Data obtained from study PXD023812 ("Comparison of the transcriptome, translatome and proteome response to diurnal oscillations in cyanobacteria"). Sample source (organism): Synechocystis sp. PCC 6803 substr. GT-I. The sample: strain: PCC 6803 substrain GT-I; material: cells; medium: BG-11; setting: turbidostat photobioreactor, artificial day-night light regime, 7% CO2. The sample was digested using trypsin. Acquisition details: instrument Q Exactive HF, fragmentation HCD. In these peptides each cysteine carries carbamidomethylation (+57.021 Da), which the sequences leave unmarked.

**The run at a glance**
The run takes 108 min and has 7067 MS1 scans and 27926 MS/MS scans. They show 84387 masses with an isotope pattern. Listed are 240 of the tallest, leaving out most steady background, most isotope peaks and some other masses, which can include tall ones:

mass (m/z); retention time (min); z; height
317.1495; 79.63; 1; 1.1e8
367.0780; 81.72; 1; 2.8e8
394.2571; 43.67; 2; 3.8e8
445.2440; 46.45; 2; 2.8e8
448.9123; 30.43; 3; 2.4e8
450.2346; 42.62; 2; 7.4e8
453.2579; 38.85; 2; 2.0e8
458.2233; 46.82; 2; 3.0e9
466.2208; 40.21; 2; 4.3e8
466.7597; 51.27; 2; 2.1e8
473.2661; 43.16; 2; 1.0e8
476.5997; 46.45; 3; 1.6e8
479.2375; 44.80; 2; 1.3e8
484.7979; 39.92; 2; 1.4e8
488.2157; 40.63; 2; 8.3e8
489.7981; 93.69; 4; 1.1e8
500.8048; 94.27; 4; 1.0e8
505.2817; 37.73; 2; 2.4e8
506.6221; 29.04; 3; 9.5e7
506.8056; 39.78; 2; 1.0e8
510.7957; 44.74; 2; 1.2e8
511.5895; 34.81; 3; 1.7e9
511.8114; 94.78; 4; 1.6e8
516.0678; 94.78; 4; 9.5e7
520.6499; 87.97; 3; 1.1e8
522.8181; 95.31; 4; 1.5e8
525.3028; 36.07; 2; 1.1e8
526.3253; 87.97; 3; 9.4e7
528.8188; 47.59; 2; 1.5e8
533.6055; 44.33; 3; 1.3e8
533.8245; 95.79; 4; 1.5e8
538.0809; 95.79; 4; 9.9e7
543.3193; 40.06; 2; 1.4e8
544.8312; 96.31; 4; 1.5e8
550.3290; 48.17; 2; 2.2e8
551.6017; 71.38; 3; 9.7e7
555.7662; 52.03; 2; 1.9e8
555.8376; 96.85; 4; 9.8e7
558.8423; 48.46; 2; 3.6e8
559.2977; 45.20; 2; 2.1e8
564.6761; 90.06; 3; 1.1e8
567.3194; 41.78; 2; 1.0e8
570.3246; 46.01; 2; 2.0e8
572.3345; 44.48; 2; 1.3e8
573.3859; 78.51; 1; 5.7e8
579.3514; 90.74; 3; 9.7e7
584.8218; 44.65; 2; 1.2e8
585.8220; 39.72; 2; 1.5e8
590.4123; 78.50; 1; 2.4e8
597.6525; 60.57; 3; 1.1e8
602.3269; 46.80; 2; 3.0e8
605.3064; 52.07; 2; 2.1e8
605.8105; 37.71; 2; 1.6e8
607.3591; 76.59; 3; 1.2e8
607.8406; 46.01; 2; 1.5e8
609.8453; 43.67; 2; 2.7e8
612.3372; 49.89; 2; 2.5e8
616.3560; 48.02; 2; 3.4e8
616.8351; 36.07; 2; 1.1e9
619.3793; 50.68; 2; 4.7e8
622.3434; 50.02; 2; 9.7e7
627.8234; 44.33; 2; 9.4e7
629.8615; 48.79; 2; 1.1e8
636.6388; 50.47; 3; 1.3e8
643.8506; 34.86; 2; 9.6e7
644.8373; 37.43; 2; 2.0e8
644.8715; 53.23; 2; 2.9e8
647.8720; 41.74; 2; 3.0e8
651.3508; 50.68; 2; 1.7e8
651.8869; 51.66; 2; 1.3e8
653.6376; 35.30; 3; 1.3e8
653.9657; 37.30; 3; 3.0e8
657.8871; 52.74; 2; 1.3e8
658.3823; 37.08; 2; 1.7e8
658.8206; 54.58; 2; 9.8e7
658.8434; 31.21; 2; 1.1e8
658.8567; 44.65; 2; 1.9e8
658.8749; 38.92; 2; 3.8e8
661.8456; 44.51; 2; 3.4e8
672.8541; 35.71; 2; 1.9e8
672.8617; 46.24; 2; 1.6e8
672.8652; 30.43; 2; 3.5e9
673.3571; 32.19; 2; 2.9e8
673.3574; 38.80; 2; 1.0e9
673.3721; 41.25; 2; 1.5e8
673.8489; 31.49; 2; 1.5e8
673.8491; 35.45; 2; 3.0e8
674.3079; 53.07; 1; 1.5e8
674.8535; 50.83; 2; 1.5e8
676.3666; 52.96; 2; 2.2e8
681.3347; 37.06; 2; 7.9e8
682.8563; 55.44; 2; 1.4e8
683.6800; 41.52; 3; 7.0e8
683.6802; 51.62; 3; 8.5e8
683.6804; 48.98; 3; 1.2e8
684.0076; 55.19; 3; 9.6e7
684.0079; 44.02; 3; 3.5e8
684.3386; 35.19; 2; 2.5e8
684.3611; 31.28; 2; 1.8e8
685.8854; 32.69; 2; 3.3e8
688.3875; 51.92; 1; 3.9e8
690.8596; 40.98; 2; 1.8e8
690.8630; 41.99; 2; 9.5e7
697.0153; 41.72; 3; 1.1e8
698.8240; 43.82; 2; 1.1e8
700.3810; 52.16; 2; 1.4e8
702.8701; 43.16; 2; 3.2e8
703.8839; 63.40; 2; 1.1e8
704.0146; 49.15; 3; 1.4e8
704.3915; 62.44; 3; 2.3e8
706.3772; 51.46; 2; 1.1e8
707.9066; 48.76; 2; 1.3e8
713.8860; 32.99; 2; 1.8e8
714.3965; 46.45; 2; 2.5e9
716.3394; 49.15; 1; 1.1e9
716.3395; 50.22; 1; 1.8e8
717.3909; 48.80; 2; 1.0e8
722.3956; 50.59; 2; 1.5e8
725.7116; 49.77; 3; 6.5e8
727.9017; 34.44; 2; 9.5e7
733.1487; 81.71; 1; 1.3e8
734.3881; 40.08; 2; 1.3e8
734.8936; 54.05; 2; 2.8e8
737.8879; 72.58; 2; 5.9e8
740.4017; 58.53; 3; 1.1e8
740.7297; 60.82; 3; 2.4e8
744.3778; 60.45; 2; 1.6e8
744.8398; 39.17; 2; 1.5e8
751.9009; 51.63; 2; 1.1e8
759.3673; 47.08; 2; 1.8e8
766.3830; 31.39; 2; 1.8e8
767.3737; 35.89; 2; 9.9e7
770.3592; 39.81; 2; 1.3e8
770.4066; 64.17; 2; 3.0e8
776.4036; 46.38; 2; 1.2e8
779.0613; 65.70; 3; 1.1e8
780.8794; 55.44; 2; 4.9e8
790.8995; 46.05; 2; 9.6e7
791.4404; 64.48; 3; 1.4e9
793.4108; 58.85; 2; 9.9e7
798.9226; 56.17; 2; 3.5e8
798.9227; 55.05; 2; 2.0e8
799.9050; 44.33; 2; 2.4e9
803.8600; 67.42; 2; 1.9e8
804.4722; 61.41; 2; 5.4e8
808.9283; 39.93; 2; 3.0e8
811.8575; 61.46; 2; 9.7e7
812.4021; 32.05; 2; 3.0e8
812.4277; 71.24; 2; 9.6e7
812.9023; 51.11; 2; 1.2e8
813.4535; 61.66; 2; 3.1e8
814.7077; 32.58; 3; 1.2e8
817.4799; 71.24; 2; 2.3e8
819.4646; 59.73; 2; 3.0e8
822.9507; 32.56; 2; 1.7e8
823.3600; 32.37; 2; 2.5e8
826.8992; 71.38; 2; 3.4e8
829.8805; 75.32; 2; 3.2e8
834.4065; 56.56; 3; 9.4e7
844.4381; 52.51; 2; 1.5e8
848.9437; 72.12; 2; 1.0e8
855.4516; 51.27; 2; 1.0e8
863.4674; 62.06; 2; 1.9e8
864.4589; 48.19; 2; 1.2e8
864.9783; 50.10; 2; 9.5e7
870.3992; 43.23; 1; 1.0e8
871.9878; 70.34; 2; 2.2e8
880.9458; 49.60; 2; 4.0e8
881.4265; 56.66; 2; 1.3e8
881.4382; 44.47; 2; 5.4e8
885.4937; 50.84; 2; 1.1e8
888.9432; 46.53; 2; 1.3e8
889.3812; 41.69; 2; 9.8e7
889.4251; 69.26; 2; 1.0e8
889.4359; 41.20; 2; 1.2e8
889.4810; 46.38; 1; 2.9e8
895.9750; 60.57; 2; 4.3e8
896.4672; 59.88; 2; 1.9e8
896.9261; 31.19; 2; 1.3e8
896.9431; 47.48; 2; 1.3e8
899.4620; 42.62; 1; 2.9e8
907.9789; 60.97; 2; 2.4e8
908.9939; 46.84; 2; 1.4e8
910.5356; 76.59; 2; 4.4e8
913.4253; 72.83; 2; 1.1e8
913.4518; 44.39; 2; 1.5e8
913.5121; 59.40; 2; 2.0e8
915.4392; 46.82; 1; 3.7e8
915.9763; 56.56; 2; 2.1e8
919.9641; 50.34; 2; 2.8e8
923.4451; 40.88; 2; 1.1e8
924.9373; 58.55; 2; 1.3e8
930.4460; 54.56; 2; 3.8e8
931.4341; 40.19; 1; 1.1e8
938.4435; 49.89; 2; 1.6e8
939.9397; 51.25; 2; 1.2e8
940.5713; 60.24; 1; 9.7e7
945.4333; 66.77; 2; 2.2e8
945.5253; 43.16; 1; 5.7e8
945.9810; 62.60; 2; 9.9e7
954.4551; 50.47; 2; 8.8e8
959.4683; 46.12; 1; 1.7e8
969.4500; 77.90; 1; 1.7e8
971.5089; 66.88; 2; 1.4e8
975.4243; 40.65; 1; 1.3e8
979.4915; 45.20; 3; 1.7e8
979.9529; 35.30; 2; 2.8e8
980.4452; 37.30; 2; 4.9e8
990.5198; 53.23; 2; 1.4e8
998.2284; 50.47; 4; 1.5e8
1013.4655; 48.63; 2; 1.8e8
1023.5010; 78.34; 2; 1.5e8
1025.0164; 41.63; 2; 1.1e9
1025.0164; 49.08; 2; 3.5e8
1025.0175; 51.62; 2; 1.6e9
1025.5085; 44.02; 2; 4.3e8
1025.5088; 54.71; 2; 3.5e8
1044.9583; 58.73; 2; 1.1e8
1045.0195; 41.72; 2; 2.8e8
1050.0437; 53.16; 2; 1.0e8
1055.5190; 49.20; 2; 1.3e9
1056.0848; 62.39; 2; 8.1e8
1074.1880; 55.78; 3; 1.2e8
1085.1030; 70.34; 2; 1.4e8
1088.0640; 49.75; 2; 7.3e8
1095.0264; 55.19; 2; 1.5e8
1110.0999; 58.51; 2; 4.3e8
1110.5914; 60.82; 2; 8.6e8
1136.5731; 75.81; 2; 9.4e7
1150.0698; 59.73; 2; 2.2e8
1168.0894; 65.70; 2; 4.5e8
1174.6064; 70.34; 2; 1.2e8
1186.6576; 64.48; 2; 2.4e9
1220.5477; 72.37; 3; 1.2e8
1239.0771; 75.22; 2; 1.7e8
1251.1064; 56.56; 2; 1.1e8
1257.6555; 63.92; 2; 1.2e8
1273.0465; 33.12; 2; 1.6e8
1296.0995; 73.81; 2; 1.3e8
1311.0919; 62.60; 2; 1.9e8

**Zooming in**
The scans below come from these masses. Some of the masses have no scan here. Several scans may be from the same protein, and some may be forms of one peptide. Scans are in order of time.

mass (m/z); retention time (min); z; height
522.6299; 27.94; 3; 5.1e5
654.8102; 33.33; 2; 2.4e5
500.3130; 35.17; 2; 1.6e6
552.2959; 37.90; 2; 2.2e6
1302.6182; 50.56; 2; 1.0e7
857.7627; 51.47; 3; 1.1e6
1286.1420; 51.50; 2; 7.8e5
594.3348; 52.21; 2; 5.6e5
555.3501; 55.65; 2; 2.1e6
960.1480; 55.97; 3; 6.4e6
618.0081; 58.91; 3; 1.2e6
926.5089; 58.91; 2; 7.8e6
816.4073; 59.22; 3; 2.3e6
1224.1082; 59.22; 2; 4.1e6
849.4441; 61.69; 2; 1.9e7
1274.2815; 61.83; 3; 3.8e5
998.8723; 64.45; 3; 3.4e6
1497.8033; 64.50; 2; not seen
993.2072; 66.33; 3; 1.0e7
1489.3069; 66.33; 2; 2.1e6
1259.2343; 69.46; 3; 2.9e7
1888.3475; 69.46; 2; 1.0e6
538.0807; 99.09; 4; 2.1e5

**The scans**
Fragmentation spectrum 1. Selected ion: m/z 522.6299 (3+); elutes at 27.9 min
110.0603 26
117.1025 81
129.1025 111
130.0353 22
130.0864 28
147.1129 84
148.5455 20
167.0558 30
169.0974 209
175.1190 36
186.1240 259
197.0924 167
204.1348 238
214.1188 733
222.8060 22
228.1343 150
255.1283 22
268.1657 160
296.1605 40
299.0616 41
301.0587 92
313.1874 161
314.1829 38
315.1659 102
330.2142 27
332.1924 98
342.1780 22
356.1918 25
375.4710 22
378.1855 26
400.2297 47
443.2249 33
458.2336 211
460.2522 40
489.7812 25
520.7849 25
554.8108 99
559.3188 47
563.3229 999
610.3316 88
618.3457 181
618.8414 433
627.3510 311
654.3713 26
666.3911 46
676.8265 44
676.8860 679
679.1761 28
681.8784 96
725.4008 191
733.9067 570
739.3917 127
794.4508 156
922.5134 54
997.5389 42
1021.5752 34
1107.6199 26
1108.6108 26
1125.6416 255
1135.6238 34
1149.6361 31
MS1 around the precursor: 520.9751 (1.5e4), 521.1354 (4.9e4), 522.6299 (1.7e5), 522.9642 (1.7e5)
Ranking:
  VNVQPIREAVQQGK | 99%
From: Slr1334 protein (slr1334, P74027)
Labelled peaks: 129.1025: y_1-H2O+ | 130.0864: y_1-NH3+ | 147.1129: y_1+ | 186.1240: a_2+ | 197.0924: b_2-NH3+ | 204.1348: y_2+ | 214.1188: b_2+ | 228.1343: int. VQ | 296.1605: b_3-NH3+ | 313.1874: b_3+ | 314.1829: y_3-H2O+ | 315.1659: y_3-NH3+ | 332.1924: y_3+ | 342.1780: int. NVQ | 356.1918: int. VQQ | 443.2249: y_4-NH3+ | 460.2522: y_4+ | 554.8108: y_10-NH3++ | 559.3188: y_5+ | 563.3229: y_10++ | 618.3457: y_11-H2O++ | 618.8414: y_11-NH3++ | 627.3510: y_11++ | 666.3911: int. PIREAV | 676.8860: y_12++ | 681.8784: b_12++ | 725.4008: y_13-NH3++ | 733.9067: y_13++ | 1107.6199: y_10-H2O+ | 1108.6108: y_10-NH3+ | 1125.6416: y_10+

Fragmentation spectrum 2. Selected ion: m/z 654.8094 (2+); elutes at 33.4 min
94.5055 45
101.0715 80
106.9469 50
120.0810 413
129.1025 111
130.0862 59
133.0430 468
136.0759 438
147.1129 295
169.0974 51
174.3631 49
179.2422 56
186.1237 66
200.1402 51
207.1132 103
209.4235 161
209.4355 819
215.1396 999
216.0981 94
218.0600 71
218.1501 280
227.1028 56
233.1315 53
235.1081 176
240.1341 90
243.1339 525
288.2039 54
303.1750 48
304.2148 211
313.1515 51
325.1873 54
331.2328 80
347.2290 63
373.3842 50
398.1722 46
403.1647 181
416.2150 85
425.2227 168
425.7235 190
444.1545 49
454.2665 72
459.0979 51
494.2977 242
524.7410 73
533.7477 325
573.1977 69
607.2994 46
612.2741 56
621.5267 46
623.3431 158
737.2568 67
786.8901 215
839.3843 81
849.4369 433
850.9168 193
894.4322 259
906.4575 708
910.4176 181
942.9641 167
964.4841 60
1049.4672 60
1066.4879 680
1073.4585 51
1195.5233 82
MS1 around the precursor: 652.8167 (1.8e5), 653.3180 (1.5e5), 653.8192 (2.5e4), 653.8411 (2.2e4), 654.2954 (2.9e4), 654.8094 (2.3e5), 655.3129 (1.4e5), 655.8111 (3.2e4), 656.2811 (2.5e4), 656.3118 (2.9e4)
Ranking:
  IECGPEEYIAK | 99%
From: sucrose-phosphate synthase (sps, Q55440)
Labelled peaks: 129.1025: y_1-H2O+ | 130.0862: y_1-NH3+ | 133.0430: immonium C(cam) | 136.0759: immonium Y | 147.1129: y_1+ | 200.1402: y_2-H2O+ | 215.1396: a_2+ | 218.0600: int. CG | 218.1501: y_2+ | 227.1028: int. PE | 243.1339: b_2+ | 331.2328: y_3+ | 403.1647: b_3+ | 416.2150: y_7-H2O++ | 425.2227: y_7++ | 444.1545: int. ECGP | 494.2977: y_4+ | 524.7410: y_9-H2O++ | 533.7477: y_9++ | 623.3431: y_5+ | 849.4369: y_7+ | 906.4575: y_8+ | 1049.4672: y_9-NH3+ | 1066.4879: y_9+ | 1073.4585: b_9-H2O+ | 1195.5233: y_10+

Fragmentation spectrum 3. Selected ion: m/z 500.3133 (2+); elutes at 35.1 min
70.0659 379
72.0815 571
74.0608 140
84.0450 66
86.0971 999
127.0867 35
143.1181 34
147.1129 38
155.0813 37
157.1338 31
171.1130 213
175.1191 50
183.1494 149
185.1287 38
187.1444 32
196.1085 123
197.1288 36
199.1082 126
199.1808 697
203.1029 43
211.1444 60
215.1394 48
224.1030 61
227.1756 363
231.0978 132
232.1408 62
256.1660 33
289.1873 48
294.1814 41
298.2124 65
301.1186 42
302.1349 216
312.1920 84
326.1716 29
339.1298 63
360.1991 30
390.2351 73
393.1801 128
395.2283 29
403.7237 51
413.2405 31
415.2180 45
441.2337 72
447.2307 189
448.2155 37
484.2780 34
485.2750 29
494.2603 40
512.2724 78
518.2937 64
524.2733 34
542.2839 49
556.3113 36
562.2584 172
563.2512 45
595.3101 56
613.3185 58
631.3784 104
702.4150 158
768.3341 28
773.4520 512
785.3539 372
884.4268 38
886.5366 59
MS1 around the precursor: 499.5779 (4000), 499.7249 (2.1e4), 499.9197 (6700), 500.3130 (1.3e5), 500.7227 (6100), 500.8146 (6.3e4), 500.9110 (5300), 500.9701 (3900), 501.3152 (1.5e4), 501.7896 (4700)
Ranking:
  LLAALQTAAK | 99%
From: Slr1334 protein (slr1334, P74027)
Labelled peaks: 74.0608: immonium T | 84.0450: immonium Q-NH3 | 86.0971: immonium L/I | 147.1129: y_1+ | 157.1338: int. LA-CO | 185.1287: int. LA | 199.1808: a_2+ | 227.1756: b_2+ | 256.1660: int. LAA | 289.1873: y_3+ | 298.2124: b_3+ | 390.2351: y_4+ | 518.2937: y_5+ | 631.3784: y_6+ | 702.4150: y_7+ | 773.4520: y_8+ | 886.5366: y_9+

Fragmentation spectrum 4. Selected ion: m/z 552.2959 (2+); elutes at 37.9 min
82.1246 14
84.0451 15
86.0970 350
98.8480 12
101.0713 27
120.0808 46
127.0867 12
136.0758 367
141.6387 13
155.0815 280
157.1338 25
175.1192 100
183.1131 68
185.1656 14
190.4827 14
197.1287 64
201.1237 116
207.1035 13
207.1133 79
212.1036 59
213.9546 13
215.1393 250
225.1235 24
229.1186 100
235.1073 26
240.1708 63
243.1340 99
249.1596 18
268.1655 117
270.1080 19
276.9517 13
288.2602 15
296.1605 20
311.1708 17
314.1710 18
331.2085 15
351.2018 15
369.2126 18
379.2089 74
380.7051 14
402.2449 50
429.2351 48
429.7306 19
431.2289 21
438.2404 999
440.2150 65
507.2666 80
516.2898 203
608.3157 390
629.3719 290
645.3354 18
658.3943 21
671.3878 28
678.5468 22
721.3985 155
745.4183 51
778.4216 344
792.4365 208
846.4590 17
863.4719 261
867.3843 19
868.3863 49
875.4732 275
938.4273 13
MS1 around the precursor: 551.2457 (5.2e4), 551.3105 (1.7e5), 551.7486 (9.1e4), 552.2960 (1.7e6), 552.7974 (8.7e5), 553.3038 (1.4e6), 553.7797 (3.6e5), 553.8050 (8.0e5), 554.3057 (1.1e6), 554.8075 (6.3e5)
Ranking:
  LDPGITQGFR | 99%
From: L-threonylcarbamoyladenylate synthase (slr0006, Q55667)
Labelled peaks: 84.0451: immonium Q-NH3 | 86.0970: immonium L/I | 101.0713: immonium Q | 120.0808: immonium F | 127.0867: int. PG-CO | 155.0815: int. PG | 175.1192: y_1+ | 197.1287: int. IT-H2O | 201.1237: a_2+ | 215.1393: int. IT | 229.1186: b_2+ | 268.1655: int. PGI | 270.1080: int. DPG | 369.2126: int. PGIT | 379.2089: y_3+ | 380.7051: y_7-H2O++ | 429.2351: y_8-H2O++ | 429.7306: y_8-NH3++ | 438.2404: y_8++ | 507.2666: y_4+ | 608.3157: y_5+ | 721.3985: y_6+ | 778.4216: y_7+ | 875.4732: y_8+

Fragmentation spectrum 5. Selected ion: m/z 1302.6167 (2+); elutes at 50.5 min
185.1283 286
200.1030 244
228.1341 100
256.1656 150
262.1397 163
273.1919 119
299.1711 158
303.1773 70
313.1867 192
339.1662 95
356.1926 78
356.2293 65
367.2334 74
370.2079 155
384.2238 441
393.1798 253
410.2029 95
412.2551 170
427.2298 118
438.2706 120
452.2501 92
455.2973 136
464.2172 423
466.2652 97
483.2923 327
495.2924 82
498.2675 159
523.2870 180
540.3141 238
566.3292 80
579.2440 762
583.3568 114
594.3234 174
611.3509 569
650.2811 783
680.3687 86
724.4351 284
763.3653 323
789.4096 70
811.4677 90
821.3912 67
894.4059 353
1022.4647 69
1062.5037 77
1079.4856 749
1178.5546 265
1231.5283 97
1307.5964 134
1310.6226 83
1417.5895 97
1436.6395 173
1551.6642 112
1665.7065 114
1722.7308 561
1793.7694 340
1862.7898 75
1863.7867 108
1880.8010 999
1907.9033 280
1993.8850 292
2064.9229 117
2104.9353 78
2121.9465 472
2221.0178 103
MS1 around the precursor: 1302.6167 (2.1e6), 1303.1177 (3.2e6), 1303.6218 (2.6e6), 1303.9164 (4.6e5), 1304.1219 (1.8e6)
Ranking: none found

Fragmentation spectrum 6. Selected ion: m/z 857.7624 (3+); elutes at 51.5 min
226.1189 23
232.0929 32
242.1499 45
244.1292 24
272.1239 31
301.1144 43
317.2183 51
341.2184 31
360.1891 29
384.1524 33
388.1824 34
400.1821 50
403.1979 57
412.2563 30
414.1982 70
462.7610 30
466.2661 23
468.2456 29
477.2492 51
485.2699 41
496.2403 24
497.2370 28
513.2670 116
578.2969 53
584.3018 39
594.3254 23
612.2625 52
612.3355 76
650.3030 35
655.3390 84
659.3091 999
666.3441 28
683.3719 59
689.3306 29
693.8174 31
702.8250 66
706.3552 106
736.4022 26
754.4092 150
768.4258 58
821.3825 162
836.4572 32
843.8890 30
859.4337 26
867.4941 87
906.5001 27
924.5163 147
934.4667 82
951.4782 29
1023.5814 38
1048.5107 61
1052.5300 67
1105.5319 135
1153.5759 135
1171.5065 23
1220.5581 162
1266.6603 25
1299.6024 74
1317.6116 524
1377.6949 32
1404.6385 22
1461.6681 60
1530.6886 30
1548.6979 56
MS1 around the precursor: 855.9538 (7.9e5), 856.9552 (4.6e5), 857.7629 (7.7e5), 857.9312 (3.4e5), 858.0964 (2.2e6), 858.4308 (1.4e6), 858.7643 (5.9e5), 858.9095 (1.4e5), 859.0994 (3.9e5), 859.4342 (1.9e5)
Ranking:
  VGDQLVAAIGVSGSPN[+0.9840]GNLDQTCGLK | 99%
From: Slr1406 protein (slr1406, P73592)
Labelled peaks: 232.0929: int. SGS | 242.1499: int. QL | 244.1292: a_3+ | 272.1239: b_3+ | 301.1144: int. GDQ | 317.2183: y_3+ | 341.2184: int. QLV | 384.1524: int. PN[+0.9840]GN | 400.1821: b_4+ | 412.2563: int. QLVA | 414.1982: int. GDQL | 477.2492: y_4+ | 485.2699: a_5+ | 496.2403: b_5-NH3+ | 497.2370: int. PN[+0.9840]GNL | 513.2670: b_5+ | 578.2969: y_5+ | 594.3254: b_6-H2O+ | 612.2625: int. PN[+0.9840]GNLD | 612.3355: b_6+ | 650.3030: y_12-H2O++ | 659.3091: y_12++ | 666.3441: b_7-NH3+ | 683.3719: b_7+ | 689.3306: y_6-NH3+ | 693.8174: y_13-H2O++ | 702.8250: y_13++ | 706.3552: y_6+ | 736.4022: b_8-H2O+ | 754.4092: b_8+ | 821.3825: y_7+ | 843.8890: y_17-H2O++ | 867.4941: b_9+ | 906.5001: b_10-H2O+ | 924.5163: b_10+ | 934.4667: y_8+ | 1023.5814: b_11+ | 1048.5107: y_9+ | 1105.5319: y_10+ | 1220.5581: y_11+ | 1299.6024: y_12-H2O+ | 1317.6116: y_12+ | 1404.6385: y_13+ | 1461.6681: y_14+ | 1530.6886: y_15-H2O+ | 1548.6979: y_15+

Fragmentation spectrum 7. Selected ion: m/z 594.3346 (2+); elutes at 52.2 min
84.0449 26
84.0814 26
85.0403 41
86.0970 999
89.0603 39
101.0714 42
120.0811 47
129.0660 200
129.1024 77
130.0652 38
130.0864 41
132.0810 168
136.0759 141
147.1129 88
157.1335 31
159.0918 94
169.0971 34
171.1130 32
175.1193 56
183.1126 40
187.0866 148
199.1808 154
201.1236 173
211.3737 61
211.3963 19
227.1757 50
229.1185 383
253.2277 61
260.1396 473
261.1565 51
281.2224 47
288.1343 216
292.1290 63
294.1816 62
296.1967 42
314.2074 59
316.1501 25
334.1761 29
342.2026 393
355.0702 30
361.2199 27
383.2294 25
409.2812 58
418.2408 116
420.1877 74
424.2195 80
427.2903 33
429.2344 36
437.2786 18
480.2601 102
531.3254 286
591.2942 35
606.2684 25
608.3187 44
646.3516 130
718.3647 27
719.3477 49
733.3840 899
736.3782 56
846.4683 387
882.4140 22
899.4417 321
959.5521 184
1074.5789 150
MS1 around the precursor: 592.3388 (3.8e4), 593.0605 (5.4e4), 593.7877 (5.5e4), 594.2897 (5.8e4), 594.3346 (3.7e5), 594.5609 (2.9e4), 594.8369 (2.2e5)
Ranking:
  IDLISDLGSVR | 99%
From: Slr0667 protein (slr0667, P74584)
Labelled peaks: 86.0970: immonium L/I | 171.1130: int. LG | 175.1193: y_1+ | 199.1808: int. LI-CO | 201.1236: a_2+ | 227.1757: int. LI | 229.1185: b_2+ | 314.2074: a_3+ | 316.1501: int. ISD | 342.2026: b_3+ | 361.2199: y_3+ | 418.2408: y_4+ | 429.2344: int. DLIS | 437.2786: b_4-H2O+ | 531.3254: y_5+ | 646.3516: y_6+ | 733.3840: y_7+ | 846.4683: y_8+ | 959.5521: y_9+ | 1074.5789: y_10+
Looks chimeric with: TWYQQWFK, charge 2, m/z 593.79; its peaks: 147.1129: y_1+ | 288.1343: b_2+ | 294.1816: y_2+ | 480.2601: y_3+ | 608.3187: y_4+ | 736.3782: y_5+ | 899.4417: y_6+

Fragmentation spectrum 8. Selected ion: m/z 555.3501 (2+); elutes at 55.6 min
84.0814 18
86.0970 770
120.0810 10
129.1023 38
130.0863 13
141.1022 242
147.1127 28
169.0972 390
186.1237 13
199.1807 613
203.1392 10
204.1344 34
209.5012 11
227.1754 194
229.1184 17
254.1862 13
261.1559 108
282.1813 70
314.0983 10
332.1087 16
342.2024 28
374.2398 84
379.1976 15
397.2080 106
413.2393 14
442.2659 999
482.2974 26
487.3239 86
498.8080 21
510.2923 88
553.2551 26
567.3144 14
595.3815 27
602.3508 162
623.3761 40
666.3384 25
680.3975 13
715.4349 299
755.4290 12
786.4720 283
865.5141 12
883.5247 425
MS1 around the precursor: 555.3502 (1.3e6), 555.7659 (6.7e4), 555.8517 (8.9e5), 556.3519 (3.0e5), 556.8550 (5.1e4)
Ranking:
  ILPAIDLLGGK | 99%
From: 1-(5-phosphoribosyl)-5-[(5-phosphoribosylamino)methylideneamino] imidazole-4-carboxamide isomerase (hisA, P74561)
Labelled peaks: 84.0814: immonium K-NH3 | 86.0970: immonium L/I | 129.1023: y_1-H2O+ | 130.0863: y_1-NH3+ | 141.1022: int. PA-CO | 147.1127: y_1+ | 169.0972: int. PA | 186.1237: y_2-H2O+ | 199.1807: a_2+ | 204.1344: y_2+ | 227.1754: b_2+ | 229.1184: int. ID | 261.1559: y_3+ | 282.1813: int. LPA | 342.2024: int. IDL | 374.2398: y_4+ | 397.2080: int. PAID | 413.2393: int. AIDL | 442.2659: y_9++ | 487.3239: y_5+ | 498.8080: y_10++ | 510.2923: int. PAIDL | 595.3815: a_6+ | 602.3508: y_6+ | 623.3761: b_6+ | 715.4349: y_7+ | 786.4720: y_8+ | 865.5141: y_9-H2O+ | 883.5247: y_9+

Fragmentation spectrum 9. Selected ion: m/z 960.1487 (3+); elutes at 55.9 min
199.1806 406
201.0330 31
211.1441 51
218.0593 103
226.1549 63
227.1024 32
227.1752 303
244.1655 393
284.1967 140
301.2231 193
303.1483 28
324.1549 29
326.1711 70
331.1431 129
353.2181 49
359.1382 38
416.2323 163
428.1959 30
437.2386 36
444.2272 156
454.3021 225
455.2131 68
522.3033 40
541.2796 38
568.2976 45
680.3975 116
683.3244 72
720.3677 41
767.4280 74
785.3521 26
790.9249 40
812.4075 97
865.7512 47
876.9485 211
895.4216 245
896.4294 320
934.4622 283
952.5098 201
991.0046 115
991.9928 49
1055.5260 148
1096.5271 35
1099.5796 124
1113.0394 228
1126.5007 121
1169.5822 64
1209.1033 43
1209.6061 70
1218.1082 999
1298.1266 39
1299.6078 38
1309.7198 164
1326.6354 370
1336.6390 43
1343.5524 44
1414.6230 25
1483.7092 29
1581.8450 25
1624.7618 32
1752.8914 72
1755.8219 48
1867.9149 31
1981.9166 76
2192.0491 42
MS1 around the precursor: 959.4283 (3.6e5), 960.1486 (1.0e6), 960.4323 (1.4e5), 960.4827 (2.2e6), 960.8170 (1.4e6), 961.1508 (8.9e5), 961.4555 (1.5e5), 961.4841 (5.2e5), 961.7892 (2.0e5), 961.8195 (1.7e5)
Ranking:
  LLGCPIDEIN[+0.9840]GDRDPLFGGASPEPLPK | 99%
From: Slr1334 protein (slr1334, P74027)
Labelled peaks: 199.1806: a_2+ | 211.1441: int. PI | 218.0593: int. GC | 226.1549: y_2-H2O+ | 227.1024: int. PE | 227.1752: b_2+ | 244.1655: y_2+ | 284.1967: b_3+ | 324.1549: int. PEP | 326.1711: int. PID | 331.1431: int. LGC | 416.2323: a_4+ | 428.1959: int. LGCP | 437.2386: int. PEPL | 444.2272: b_4+ | 454.3021: y_4+ | 455.2131: int. PIDE | 541.2796: b_5+ | 568.2976: int. PIDEI | 680.3975: y_6+ | 683.3244: int. PIDEIN[+0.9840] | 767.4280: y_7+ | 790.9249: y_15++ | 865.7512: y_24+++ | 876.9485: y_17++ | 934.4622: y_18++ | 952.5098: y_10+ | 991.0046: y_19++ | 1055.5260: y_20++ | 1099.5796: y_11+ | 1113.0394: y_21++ | 1169.5822: y_22++ | 1209.1033: y_23-H2O++ | 1209.6061: y_23-H2O++ isotope | 1218.1082: y_23++ | 1298.1266: y_24++ | 1309.7198: y_13+ | 1326.6354: y_25++ | 1752.8914: y_17+ | 1867.9149: y_18+

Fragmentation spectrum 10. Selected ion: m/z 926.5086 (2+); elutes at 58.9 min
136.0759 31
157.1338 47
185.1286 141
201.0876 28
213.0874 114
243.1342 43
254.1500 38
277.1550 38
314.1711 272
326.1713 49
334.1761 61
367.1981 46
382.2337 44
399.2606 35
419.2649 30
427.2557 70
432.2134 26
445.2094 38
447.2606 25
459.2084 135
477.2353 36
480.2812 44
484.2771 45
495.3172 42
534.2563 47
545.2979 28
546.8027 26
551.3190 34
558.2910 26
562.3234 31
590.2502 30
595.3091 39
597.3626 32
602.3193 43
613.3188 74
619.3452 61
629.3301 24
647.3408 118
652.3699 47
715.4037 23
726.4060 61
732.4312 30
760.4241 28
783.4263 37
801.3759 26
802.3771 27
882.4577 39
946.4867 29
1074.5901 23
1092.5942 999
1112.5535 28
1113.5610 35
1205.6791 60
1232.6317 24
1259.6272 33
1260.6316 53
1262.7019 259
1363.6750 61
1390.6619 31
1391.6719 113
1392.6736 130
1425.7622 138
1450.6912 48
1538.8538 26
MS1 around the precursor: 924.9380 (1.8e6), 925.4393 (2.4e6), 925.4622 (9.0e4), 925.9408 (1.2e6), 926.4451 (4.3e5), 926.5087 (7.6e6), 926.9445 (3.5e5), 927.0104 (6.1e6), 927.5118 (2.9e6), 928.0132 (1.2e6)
Ranking:
  LAELYGIPLTETAIGYK | 99%
From: Slr1334 protein (slr1334, P74027)
Labelled peaks: 136.0759: immonium Y | 157.1338: a_2+ | 185.1286: b_2+ | 201.0876: int. AE | 243.1342: int. EL | 277.1550: int. LY | 314.1711: b_3+ | 334.1761: int. LYG | 367.1981: y_3+ | 399.2606: a_4+ | 427.2557: b_4+ | 447.2606: int. LYGI | 477.2353: int. AELY | 480.2812: y_4+ | 546.8027: y_10++ | 551.3190: y_5+ | 613.3188: int. PLTETA | 619.3452: a_6+ | 629.3301: b_6-H2O+ | 647.3408: b_6+ | 652.3699: y_6+ | 732.4312: a_7+ | 760.4241: b_7+ | 882.4577: y_8+ | 1074.5901: y_10-H2O+ | 1092.5942: y_10+ | 1205.6791: y_11+ | 1262.7019: y_12+ | 1425.7622: y_13+ | 1538.8538: y_14+
Looks chimeric with: GIDRETEPTLFMPDLD, charge 2, m/z 924.94; its peaks: 459.2084: y_4+ | 590.2502: y_5+ | 801.3759: b_7+ | 1112.5535: b_10+ | 1259.6272: b_11+ | 1390.6619: b_12+

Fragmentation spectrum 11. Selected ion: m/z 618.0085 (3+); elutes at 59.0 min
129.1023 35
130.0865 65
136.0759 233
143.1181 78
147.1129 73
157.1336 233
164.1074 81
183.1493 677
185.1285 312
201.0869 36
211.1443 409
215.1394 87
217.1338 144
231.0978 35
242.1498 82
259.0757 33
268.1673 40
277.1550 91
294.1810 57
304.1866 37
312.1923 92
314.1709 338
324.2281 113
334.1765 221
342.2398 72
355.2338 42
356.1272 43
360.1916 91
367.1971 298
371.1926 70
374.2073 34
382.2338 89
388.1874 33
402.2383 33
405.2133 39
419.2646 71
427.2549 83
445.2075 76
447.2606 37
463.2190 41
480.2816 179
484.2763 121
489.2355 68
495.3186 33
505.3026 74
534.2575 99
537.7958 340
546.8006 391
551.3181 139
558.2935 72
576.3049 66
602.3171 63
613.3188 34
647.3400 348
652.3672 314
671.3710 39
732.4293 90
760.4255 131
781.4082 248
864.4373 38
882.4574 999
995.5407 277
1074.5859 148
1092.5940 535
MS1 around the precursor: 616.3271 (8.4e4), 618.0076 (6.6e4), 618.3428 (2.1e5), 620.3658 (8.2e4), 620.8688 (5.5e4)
Same neutral mass as scan 10, in a different charge state and at about the same time. Recurring here: that scan's b_7+, y_3+, y_4+, y_5+, y_6+, y_8+, y_10+ and y_10++.
Ranking:
  LAELYGIPLTETAIGYK | 99%
From: Slr1334 protein (slr1334, P74027)
Labelled peaks: 129.1023: y_1-H2O+ | 130.0865: y_1-NH3+ | 136.0759: immonium Y | 147.1129: y_1+ | 157.1336: a_2+ | 183.1493: int. IP-CO | 185.1285: b_2+ | 201.0869: int. AE | 211.1443: int. IP | 215.1394: int. LT | 231.0978: int. TE | 242.1498: int. AIG | 268.1673: int. GIP | 277.1550: int. LY | 294.1810: int. PLT-H2O | 312.1923: int. PLT | 314.1709: b_3+ | 324.2281: int. IPL | 334.1765: int. LYG | 367.1971: y_3+ | 405.2133: int. AIGY | 427.2549: b_4+ | 447.2606: int. LYGI | 463.2190: int. ELYG | 480.2816: y_4+ | 537.7958: y_10-H2O++ | 546.8006: y_10++ | 551.3181: y_5+ | 613.3188: int. PLTETA | 647.3400: b_6+ | 652.3672: y_6+ | 732.4293: a_7+ | 760.4255: b_7+ | 781.4082: y_7+ | 882.4574: y_8+ | 995.5407: y_9+ | 1074.5859: y_10-H2O+ | 1092.5940: y_10+

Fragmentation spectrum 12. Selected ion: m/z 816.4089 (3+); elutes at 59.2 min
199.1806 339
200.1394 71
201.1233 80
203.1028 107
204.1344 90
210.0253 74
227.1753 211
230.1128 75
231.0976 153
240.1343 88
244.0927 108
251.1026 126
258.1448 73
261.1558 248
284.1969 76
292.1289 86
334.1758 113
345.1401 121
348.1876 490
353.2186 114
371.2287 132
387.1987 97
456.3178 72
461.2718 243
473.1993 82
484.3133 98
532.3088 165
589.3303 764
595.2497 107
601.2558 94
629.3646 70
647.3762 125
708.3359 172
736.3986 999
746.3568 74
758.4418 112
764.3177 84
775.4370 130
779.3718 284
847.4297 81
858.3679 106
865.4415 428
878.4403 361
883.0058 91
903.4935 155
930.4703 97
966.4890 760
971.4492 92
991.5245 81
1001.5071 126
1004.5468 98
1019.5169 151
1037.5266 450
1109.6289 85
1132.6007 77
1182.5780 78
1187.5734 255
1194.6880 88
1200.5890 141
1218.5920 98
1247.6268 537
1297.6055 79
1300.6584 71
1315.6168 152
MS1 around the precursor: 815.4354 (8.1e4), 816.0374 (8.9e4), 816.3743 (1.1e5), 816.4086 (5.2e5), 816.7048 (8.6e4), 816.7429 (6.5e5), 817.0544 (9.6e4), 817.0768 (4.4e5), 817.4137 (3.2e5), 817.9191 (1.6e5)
Ranking:
  LLGSLYQQTQDYATEFGALSGGK | 99%
From: Slr7012 protein (slr7012, Q6ZEI6)
Labelled peaks: 199.1806: a_2+ | 201.1233: int. SL | 203.1028: int. TE-CO | 204.1344: y_2+ | 227.1753: b_2+ | 230.1128: int. QT | 231.0976: int. TE | 244.0927: int. QD | 258.1448: y_6-NH3++ | 261.1558: y_3+ | 284.1969: b_3+ | 292.1289: int. YQ | 345.1401: int. TQD | 348.1876: y_4+ | 353.2186: b_4-H2O+ | 371.2287: b_4+ | 456.3178: a_5+ | 461.2718: y_5+ | 473.1993: int. QTQD | 484.3133: b_5+ | 532.3088: y_6+ | 589.3303: y_7+ | 629.3646: b_6-H2O+ | 647.3762: b_6+ | 736.3986: y_8+ | 775.4370: b_7+ | 847.4297: y_9-H2O+ | 865.4415: y_9+ | 903.4935: b_8+ | 966.4890: y_10+ | 1004.5468: b_9+ | 1019.5169: y_11-H2O+ | 1037.5266: y_11+ | 1132.6007: b_10+ | 1182.5780: y_12-H2O+ | 1200.5890: y_12+ | 1247.6268: b_11+ | 1297.6055: y_13-H2O+ | 1315.6168: y_13+

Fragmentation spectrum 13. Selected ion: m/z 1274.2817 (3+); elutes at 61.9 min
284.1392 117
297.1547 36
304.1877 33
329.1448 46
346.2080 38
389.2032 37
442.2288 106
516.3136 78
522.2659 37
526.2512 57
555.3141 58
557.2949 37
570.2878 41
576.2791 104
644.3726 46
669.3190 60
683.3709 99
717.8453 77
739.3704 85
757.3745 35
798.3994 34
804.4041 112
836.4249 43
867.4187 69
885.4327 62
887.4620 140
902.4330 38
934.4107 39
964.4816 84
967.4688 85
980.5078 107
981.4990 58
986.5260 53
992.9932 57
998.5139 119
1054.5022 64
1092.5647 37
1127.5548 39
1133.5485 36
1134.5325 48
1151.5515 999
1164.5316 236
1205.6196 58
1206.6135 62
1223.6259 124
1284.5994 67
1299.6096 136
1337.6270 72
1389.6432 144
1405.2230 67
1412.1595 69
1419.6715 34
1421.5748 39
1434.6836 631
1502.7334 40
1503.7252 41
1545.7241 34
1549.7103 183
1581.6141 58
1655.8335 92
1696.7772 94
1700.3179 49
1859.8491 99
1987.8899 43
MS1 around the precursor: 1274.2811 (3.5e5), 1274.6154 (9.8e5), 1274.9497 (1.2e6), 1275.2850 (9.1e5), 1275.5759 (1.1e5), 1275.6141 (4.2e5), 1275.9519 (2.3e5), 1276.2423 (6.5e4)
Ranking:
  IEAQLQN[+0.9840]SLPQPQAGGSLQYFDPWPSYCQGLQAK | 98%
From: Slr1334 protein (slr1334, P74027)
Labelled peaks: 284.1392: int. PW | 297.1547: int. PQA | 329.1448: int. EAQ | 346.2080: y_3+ | 442.2288: b_4+ | 516.3136: y_5+ | 522.2659: int. PQPQA | 555.3141: b_5+ | 576.2791: y_10++ | 644.3726: y_6+ | 669.3190: y_11++ | 683.3709: b_6+ | 717.8453: y_12++ | 798.3994: b_7+ | 804.4041: y_7+ | 867.4187: b_8-H2O+ | 885.4327: b_8+ | 967.4688: y_8+ | 980.5078: b_9-H2O+ | 998.5139: b_9+ | 1054.5022: y_9+ | 1133.5485: y_10-H2O+ | 1134.5325: y_10-NH3+ | 1151.5515: y_10+ | 1205.6196: b_11-H2O+ | 1206.6135: b_11-H2O+ isotope | 1223.6259: b_11+ | 1299.6096: y_23++ | 1337.6270: y_11+ | 1412.1595: y_25++ | 1434.6836: y_12+ | 1549.7103: y_13+ | 1696.7772: y_14+ | 1859.8491: y_15+ | 1987.8899: y_16+

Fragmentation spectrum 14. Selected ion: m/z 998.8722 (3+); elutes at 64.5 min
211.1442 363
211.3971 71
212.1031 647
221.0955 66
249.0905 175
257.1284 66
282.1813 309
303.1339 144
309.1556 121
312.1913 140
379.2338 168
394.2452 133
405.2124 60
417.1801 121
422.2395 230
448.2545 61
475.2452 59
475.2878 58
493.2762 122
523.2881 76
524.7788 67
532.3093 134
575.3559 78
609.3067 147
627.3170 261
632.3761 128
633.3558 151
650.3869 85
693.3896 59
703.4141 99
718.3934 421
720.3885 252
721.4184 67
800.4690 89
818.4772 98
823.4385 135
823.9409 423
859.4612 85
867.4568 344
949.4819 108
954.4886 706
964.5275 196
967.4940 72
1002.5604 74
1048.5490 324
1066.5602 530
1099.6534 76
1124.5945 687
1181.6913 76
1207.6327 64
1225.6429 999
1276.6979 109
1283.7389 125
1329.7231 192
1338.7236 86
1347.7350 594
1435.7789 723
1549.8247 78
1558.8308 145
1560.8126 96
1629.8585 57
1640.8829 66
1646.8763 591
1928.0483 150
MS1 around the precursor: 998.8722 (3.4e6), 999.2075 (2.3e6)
Ranking:
  M[+15.9949]TPAPLPVGSVPLAPNPITGLSFSTGGSAIK isolated at M+1 | 99%
From: Slr1406 protein (slr1406, P73592)
Labelled peaks: 211.1442: int. PL | 212.1031: int. PN | 221.0955: a_2+ | 249.0905: b_2+ | 282.1813: int. APL | 309.1556: int. PNP | 312.1913: int. PIT | 379.2338: int. PAPL | 405.2124: int. GLSF | 417.1801: b_4+ | 422.2395: int. PNPI | 475.2878: y_5+ | 493.2762: int. PLAPN | 523.2881: int. PNPIT | 532.3093: y_6+ | 575.3559: int. PAPLPV | 609.3067: b_6-H2O+ | 627.3170: b_6+ | 633.3558: y_7+ | 718.3934: y_15++ | 720.3885: y_8+ | 823.4385: b_8+ | 823.9409: y_17++ | 859.4612: y_18++ | 867.4568: y_9+ | 949.4819: b_10-H2O+ | 954.4886: y_10+ | 964.5275: y_20++ | 967.4940: b_10+ | 1002.5604: b_11-CH4SO+ | 1048.5490: b_11-H2O+ | 1066.5602: b_11+ | 1124.5945: y_12+ | 1207.6327: y_13-H2O+ | 1225.6429: y_13+ | 1276.6979: b_13+ | 1283.7389: b_14-CH4SO+ | 1329.7231: b_14-H2O+ | 1338.7236: y_14+ | 1347.7350: b_14+ | 1435.7789: y_15+ | 1549.8247: y_16+ | 1558.8308: b_16+ | 1629.8585: y_17-NH3+ | 1646.8763: y_17+ | 1928.0483: y_20+

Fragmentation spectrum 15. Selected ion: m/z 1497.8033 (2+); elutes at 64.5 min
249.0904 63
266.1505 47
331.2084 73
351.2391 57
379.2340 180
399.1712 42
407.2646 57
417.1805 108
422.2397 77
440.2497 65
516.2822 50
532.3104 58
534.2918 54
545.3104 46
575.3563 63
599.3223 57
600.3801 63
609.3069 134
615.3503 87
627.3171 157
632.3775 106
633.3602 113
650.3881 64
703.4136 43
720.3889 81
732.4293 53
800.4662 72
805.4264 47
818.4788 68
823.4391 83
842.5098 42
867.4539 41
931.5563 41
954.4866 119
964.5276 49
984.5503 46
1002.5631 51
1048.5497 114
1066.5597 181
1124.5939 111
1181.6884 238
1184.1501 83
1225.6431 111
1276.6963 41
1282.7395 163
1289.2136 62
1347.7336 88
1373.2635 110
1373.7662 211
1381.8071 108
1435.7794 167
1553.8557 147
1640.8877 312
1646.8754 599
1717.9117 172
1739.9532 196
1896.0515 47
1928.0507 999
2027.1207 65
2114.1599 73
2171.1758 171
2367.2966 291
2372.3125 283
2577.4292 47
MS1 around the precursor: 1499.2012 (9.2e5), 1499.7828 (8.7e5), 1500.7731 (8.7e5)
Ranking:
  M[+15.9949]TPAPLPVGSVPLAPNPITGLSFSTGGSAIK isolated at M+1 | 99%
From: Slr1406 protein (slr1406, P73592)
Labelled peaks: 249.0904: b_2+ | 266.1505: int. PAP | 379.2340: int. PAPL | 399.1712: b_4-H2O+ | 407.2646: int. PLPV | 417.1805: b_4+ | 422.2397: int. PNPI | 440.2497: int. PVGSV | 532.3104: y_6+ | 575.3563: int. PAPLPV | 599.3223: a_6+ | 609.3069: b_6-H2O+ | 615.3503: y_7-H2O+ | 627.3171: b_6+ | 633.3602: y_7+ | 720.3889: y_8+ | 805.4264: b_8-H2O+ | 823.4391: b_8+ | 867.4539: y_9+ | 954.4866: y_10+ | 964.5276: y_20++ | 1002.5631: b_11-CH4SO+ | 1048.5497: b_11-H2O+ | 1066.5597: b_11+ | 1124.5939: y_12+ | 1184.1501: y_25++ | 1225.6431: y_13+ | 1276.6963: b_13+ | 1289.2136: y_27++ | 1347.7336: b_14+ | 1373.2635: y_29++ | 1373.7662: y_29++ isotope | 1435.7794: y_15+ | 1646.8754: y_17+ | 1717.9117: y_18+ | 1928.0507: y_20+ | 2027.1207: y_21+ | 2114.1599: y_22+ | 2171.1758: y_23+ | 2367.2966: y_25+ | 2577.4292: y_27+

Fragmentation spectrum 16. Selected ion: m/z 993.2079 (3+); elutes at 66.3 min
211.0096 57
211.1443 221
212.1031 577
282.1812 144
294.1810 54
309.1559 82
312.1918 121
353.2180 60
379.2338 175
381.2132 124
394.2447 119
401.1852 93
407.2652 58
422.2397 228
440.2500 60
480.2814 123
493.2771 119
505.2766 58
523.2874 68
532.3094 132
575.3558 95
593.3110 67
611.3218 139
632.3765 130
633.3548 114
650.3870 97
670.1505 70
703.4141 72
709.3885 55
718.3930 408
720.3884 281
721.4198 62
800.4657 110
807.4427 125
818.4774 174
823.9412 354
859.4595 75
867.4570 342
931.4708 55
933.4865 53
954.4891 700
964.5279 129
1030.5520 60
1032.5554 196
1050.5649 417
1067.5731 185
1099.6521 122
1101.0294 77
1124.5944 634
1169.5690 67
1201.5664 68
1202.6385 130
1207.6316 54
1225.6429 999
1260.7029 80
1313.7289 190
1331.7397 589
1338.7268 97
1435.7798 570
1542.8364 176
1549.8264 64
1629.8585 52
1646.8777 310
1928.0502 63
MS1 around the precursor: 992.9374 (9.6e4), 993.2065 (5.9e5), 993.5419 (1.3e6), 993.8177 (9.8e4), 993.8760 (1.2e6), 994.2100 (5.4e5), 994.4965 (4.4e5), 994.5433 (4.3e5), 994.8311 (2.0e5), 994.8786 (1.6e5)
Ranking:
  MTPAPLPVGSVPLAPNPITGLSFSTGGSAIK | 99%
From: Slr1406 protein (slr1406, P73592)
Labelled peaks: 211.1443: int. PL | 212.1031: int. PN | 282.1812: int. APL | 294.1810: int. PIT-H2O | 309.1559: int. PNP | 312.1918: int. PIT | 379.2338: int. PAPL | 401.1852: b_4+ | 407.2652: int. PLPV | 422.2397: int. PNPI | 440.2500: int. PVGSV | 493.2771: int. PLAPN | 523.2874: int. PNPIT | 532.3094: y_6+ | 575.3558: int. PAPLPV | 593.3110: b_6-H2O+ | 611.3218: b_6+ | 633.3548: y_7+ | 709.3885: y_15-H2O++ | 718.3930: y_15++ | 720.3884: y_8+ | 807.4427: b_8+ | 823.9412: y_17++ | 859.4595: y_18++ | 867.4570: y_9+ | 933.4865: b_10-H2O+ | 954.4891: y_10+ | 964.5279: y_20++ | 1032.5554: b_11-H2O+ | 1050.5649: b_11+ | 1067.5731: y_11+ | 1124.5944: y_12+ | 1207.6316: y_13-H2O+ | 1225.6429: y_13+ | 1260.7029: b_13+ | 1313.7289: b_14-H2O+ | 1331.7397: b_14+ | 1338.7268: y_14+ | 1435.7798: y_15+ | 1542.8364: b_16+ | 1549.8264: y_16+ | 1629.8585: y_17-NH3+ | 1646.8777: y_17+ | 1928.0502: y_20+

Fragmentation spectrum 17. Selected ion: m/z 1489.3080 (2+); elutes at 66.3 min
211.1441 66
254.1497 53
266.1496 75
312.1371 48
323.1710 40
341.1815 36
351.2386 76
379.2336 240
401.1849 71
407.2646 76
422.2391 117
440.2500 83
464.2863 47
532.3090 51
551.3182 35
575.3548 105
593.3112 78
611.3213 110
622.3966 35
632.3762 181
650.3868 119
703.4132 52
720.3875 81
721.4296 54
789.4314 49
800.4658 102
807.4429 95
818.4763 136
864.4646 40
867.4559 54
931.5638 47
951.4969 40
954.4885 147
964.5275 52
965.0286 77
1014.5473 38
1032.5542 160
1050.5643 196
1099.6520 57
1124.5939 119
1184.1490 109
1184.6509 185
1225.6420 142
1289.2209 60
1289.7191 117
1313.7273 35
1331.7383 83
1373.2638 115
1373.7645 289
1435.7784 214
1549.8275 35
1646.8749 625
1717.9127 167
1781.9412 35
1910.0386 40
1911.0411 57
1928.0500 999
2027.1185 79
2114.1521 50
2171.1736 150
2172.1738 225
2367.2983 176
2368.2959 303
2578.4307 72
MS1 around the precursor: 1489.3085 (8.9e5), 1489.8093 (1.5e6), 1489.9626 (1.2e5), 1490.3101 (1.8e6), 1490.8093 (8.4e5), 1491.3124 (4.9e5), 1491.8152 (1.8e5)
The same neutral mass as scan 16, at another charge and at about the same time. Shared peaks include scan 16's y_10+, y_12+, y_13+, y_15+, y_16+, y_17+, y_20+ and y_20++.
Ranking:
  MTPAPLPVGSVPLAPNPITGLSFSTGGSAIK | 99%
From: Slr1406 protein (slr1406, P73592)
Labelled peaks: 211.1441: int. PL | 254.1497: int. PVG | 266.1496: int. PAP | 312.1371: b_3-H2O+ | 341.1815: int. PVGS | 379.2336: int. PAPL | 401.1849: b_4+ | 407.2646: int. PLPV | 422.2391: int. PNPI | 440.2500: int. PVGSV | 464.2863: int. PLPVG | 532.3090: y_6+ | 551.3182: int. PLPVGS | 575.3548: int. PAPLPV | 593.3112: b_6-H2O+ | 611.3213: b_6+ | 720.3875: y_8+ | 789.4314: b_8-H2O+ | 807.4429: b_8+ | 864.4646: b_9+ | 867.4559: y_9+ | 951.4969: b_10+ | 954.4885: y_10+ | 964.5275: y_20++ | 965.0286: y_20++ isotope | 1032.5542: b_11-H2O+ | 1050.5643: b_11+ | 1124.5939: y_12+ | 1184.1490: y_25++ | 1184.6509: y_25++ isotope | 1225.6420: y_13+ | 1289.2209: y_27++ | 1289.7191: y_27++ isotope | 1313.7273: b_14-H2O+ | 1331.7383: b_14+ | 1373.2638: y_29++ | 1373.7645: y_29++ isotope | 1435.7784: y_15+ | 1549.8275: y_16+ | 1646.8749: y_17+ | 1717.9127: y_18+ | 1910.0386: y_20-H2O+ | 1911.0411: b_20+ | 1928.0500: y_20+ | 2027.1185: y_21+ | 2114.1521: y_22+ | 2171.1736: y_23+ | 2172.1738: y_23+ isotope | 2367.2983: y_25+ | 2368.2959: y_25+ isotope

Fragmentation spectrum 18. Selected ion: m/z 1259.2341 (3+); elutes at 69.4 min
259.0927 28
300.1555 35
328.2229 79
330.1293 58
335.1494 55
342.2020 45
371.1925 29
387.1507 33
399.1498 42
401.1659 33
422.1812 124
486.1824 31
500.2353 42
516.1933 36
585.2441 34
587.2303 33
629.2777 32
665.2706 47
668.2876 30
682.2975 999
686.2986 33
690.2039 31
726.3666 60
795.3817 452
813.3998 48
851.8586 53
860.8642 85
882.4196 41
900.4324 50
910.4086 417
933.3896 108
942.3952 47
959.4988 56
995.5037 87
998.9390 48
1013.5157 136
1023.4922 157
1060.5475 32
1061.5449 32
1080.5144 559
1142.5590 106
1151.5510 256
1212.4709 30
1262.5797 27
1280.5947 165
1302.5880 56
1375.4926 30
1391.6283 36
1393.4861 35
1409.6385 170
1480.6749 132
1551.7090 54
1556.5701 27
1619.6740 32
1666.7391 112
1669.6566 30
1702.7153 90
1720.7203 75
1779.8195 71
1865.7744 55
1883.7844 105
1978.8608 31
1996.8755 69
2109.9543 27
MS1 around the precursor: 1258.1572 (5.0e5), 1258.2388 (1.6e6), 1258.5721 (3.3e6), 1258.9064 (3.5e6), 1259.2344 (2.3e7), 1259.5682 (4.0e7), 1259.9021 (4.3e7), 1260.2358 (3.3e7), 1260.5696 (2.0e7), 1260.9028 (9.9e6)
Ranking:
  LITPDGESSIECSDDTYILDAAEEAGLDLPYSCR | 99%
From: Ferredoxin-1 (petF, P27320)
Labelled peaks: 259.0927: int. EE | 300.1555: int. LDA | 328.2229: b_3+ | 330.1293: int. AEE | 335.1494: y_2+ | 342.2020: int. ILD | 371.1925: int. LDAA | 387.1507: int. DAAE | 399.1498: int. PDGE | 401.1659: int. AAEE | 422.1812: y_3+ | 486.1824: int. PDGES | 585.2441: y_4+ | 665.2706: y_5-NH3+ | 682.2975: y_5+ | 726.3666: b_7+ | 795.3817: y_6+ | 813.3998: b_8+ | 882.4196: b_9-H2O+ | 900.4324: b_9+ | 910.4086: y_7+ | 995.5037: b_10-H2O+ | 1013.5157: b_10+ | 1023.4922: y_8+ | 1080.5144: y_9+ | 1142.5590: b_11+ | 1151.5510: y_10+ | 1262.5797: y_11-H2O+ | 1280.5947: y_11+ | 1302.5880: b_12+ | 1391.6283: y_12-H2O+ | 1409.6385: y_12+ | 1480.6749: y_13+ | 1551.7090: y_14+ | 1619.6740: b_15+ | 1666.7391: y_15+ | 1702.7153: b_16-H2O+ | 1720.7203: b_16+ | 1779.8195: y_16+ | 1865.7744: b_17-H2O+ | 1883.7844: b_17+ | 1978.8608: b_18-H2O+ | 1996.8755: b_18+ | 2109.9543: b_19+

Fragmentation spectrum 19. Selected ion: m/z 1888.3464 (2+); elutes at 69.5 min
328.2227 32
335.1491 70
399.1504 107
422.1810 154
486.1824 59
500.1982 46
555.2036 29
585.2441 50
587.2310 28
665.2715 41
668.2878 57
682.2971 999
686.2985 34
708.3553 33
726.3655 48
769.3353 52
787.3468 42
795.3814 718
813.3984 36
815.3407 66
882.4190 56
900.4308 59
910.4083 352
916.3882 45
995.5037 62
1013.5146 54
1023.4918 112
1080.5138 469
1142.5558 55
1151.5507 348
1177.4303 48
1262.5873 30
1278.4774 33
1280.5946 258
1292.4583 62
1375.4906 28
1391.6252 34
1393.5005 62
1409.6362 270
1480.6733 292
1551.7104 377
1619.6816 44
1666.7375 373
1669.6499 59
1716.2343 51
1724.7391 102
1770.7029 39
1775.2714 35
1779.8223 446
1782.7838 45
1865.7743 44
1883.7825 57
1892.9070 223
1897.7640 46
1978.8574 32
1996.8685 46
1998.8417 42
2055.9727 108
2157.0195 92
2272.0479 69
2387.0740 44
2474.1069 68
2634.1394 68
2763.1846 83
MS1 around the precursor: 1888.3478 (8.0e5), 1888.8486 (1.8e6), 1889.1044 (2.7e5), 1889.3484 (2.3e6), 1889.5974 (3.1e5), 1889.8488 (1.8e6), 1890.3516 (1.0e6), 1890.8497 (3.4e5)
Same neutral mass as scan 18, at another charge and at about the same time. Shared peaks include that scan's y_9+, y_10+, y_11+, y_12+, y_13+, y_14+, y_15+ and y_16+.
Ranking:
  LITPDGESSIECSDDTYILDAAEEAGLDLPYSCR | 99%
From: Ferredoxin-1 (petF, P27320)
Labelled peaks: 328.2227: b_3+ | 335.1491: y_2+ | 399.1504: int. PDGE | 422.1810: y_3+ | 486.1824: int. PDGES | 585.2441: y_4+ | 665.2715: y_5-NH3+ | 682.2971: y_5+ | 708.3553: b_7-H2O+ | 726.3655: b_7+ | 795.3814: y_6+ | 813.3984: b_8+ | 882.4190: b_9-H2O+ | 900.4308: b_9+ | 910.4083: y_7+ | 995.5037: b_10-H2O+ | 1013.5146: b_10+ | 1023.4918: y_8+ | 1080.5138: y_9+ | 1142.5558: b_11+ | 1151.5507: y_10+ | 1262.5873: y_11-H2O+ | 1280.5946: y_11+ | 1391.6252: y_12-H2O+ | 1409.6362: y_12+ | 1480.6733: y_13+ | 1551.7104: y_14+ | 1619.6816: b_15+ | 1666.7375: y_15+ | 1716.2343: y_31-NH3++ | 1724.7391: y_31++ | 1775.2714: y_32++ | 1779.8223: y_16+ | 1865.7743: b_17-H2O+ | 1883.7825: b_17+ | 1892.9070: y_17+ | 1978.8574: b_18-H2O+ | 1996.8685: b_18+ | 2055.9727: y_18+ | 2157.0195: y_19+ | 2272.0479: y_20+ | 2387.0740: y_21+ | 2474.1069: y_22+ | 2634.1394: y_23+ | 2763.1846: y_24+

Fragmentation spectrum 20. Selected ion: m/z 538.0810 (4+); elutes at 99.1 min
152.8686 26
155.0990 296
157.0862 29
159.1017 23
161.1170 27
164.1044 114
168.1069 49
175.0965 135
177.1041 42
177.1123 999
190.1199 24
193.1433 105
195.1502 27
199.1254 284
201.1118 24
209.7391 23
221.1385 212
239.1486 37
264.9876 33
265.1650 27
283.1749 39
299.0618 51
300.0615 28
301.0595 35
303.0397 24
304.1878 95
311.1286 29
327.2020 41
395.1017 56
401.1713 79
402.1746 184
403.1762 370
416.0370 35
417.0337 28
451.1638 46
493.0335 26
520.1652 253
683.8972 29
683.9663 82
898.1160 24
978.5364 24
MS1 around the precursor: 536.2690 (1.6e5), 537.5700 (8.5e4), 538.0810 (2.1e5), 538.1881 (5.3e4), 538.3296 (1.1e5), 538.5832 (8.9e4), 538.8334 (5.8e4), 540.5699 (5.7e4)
Ranking: no confident match

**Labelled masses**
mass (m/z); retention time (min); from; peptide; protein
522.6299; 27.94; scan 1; VNVQPIREAVQQGK; Slr1334 protein (P74027)
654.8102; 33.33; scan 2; IECGPEEYIAK; sps
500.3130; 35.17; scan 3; LLAALQTAAK; Slr1334 protein (P74027)
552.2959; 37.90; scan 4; LDPGITQGFR; L-threonylcarbamoyladenylate synthase (Q55667)
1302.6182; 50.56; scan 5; unknown; -
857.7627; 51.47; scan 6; VGDQLVAAIGVSGSPN[+0.9840]GNLDQTCGLK; Slr1406 protein (P73592)
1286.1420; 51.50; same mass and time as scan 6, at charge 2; VGDQLVAAIGVSGSPN[+0.9840]GNLDQTCGLK; Slr1406 protein (P73592)
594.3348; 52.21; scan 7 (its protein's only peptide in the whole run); IDLISDLGSVR; Slr0667 protein (P74584) (rests on one peptide)
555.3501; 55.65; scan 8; ILPAIDLLGGK; hisA
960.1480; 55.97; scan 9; LLGCPIDEIN[+0.9840]GDRDPLFGGASPEPLPK; Slr1334 protein (P74027)
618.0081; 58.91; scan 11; LAELYGIPLTETAIGYK; Slr1334 protein (P74027)
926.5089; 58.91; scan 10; LAELYGIPLTETAIGYK; Slr1334 protein (P74027)
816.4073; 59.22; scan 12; LLGSLYQQTQDYATEFGALSGGK; Slr7012 protein (Q6ZEI6)
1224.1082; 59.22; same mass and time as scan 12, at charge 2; LLGSLYQQTQDYATEFGALSGGK; Slr7012 protein (Q6ZEI6)
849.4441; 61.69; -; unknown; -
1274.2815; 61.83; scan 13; IEAQLQN[+0.9840]SLPQPQAGGSLQYFDPWPSYCQGLQAK; Slr1334 protein (P74027)
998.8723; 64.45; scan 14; M[+15.9949]TPAPLPVGSVPLAPNPITGLSFSTGGSAIK isolated at M+1; Slr1406 protein (P73592)
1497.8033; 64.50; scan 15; M[+15.9949]TPAPLPVGSVPLAPNPITGLSFSTGGSAIK isolated at M+1; Slr1406 protein (P73592)
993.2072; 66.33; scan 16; MTPAPLPVGSVPLAPNPITGLSFSTGGSAIK; Slr1406 protein (P73592)
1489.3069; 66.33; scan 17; MTPAPLPVGSVPLAPNPITGLSFSTGGSAIK; Slr1406 protein (P73592)
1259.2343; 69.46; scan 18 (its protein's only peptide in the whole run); LITPDGESSIECSDDTYILDAAEEAGLDLPYSCR; petF (rests on one peptide)
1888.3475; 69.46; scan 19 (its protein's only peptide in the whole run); LITPDGESSIECSDDTYILDAAEEAGLDLPYSCR; petF (rests on one peptide)
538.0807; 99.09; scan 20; unknown; -

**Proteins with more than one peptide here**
- Scans 1, 3, 9, 10, 11 and 13: 5 peptides of Slr1334 protein (slr1334, P74027). These scans cover residues 137-184, 203-229, 234-243 and 308-324 of its 490 residues.
- Scans 6, 14, 15, 16 and 17: 2 peptides of Slr1406 protein (slr1406, P73592). These scans cover residues 114-170 of its 181 residues.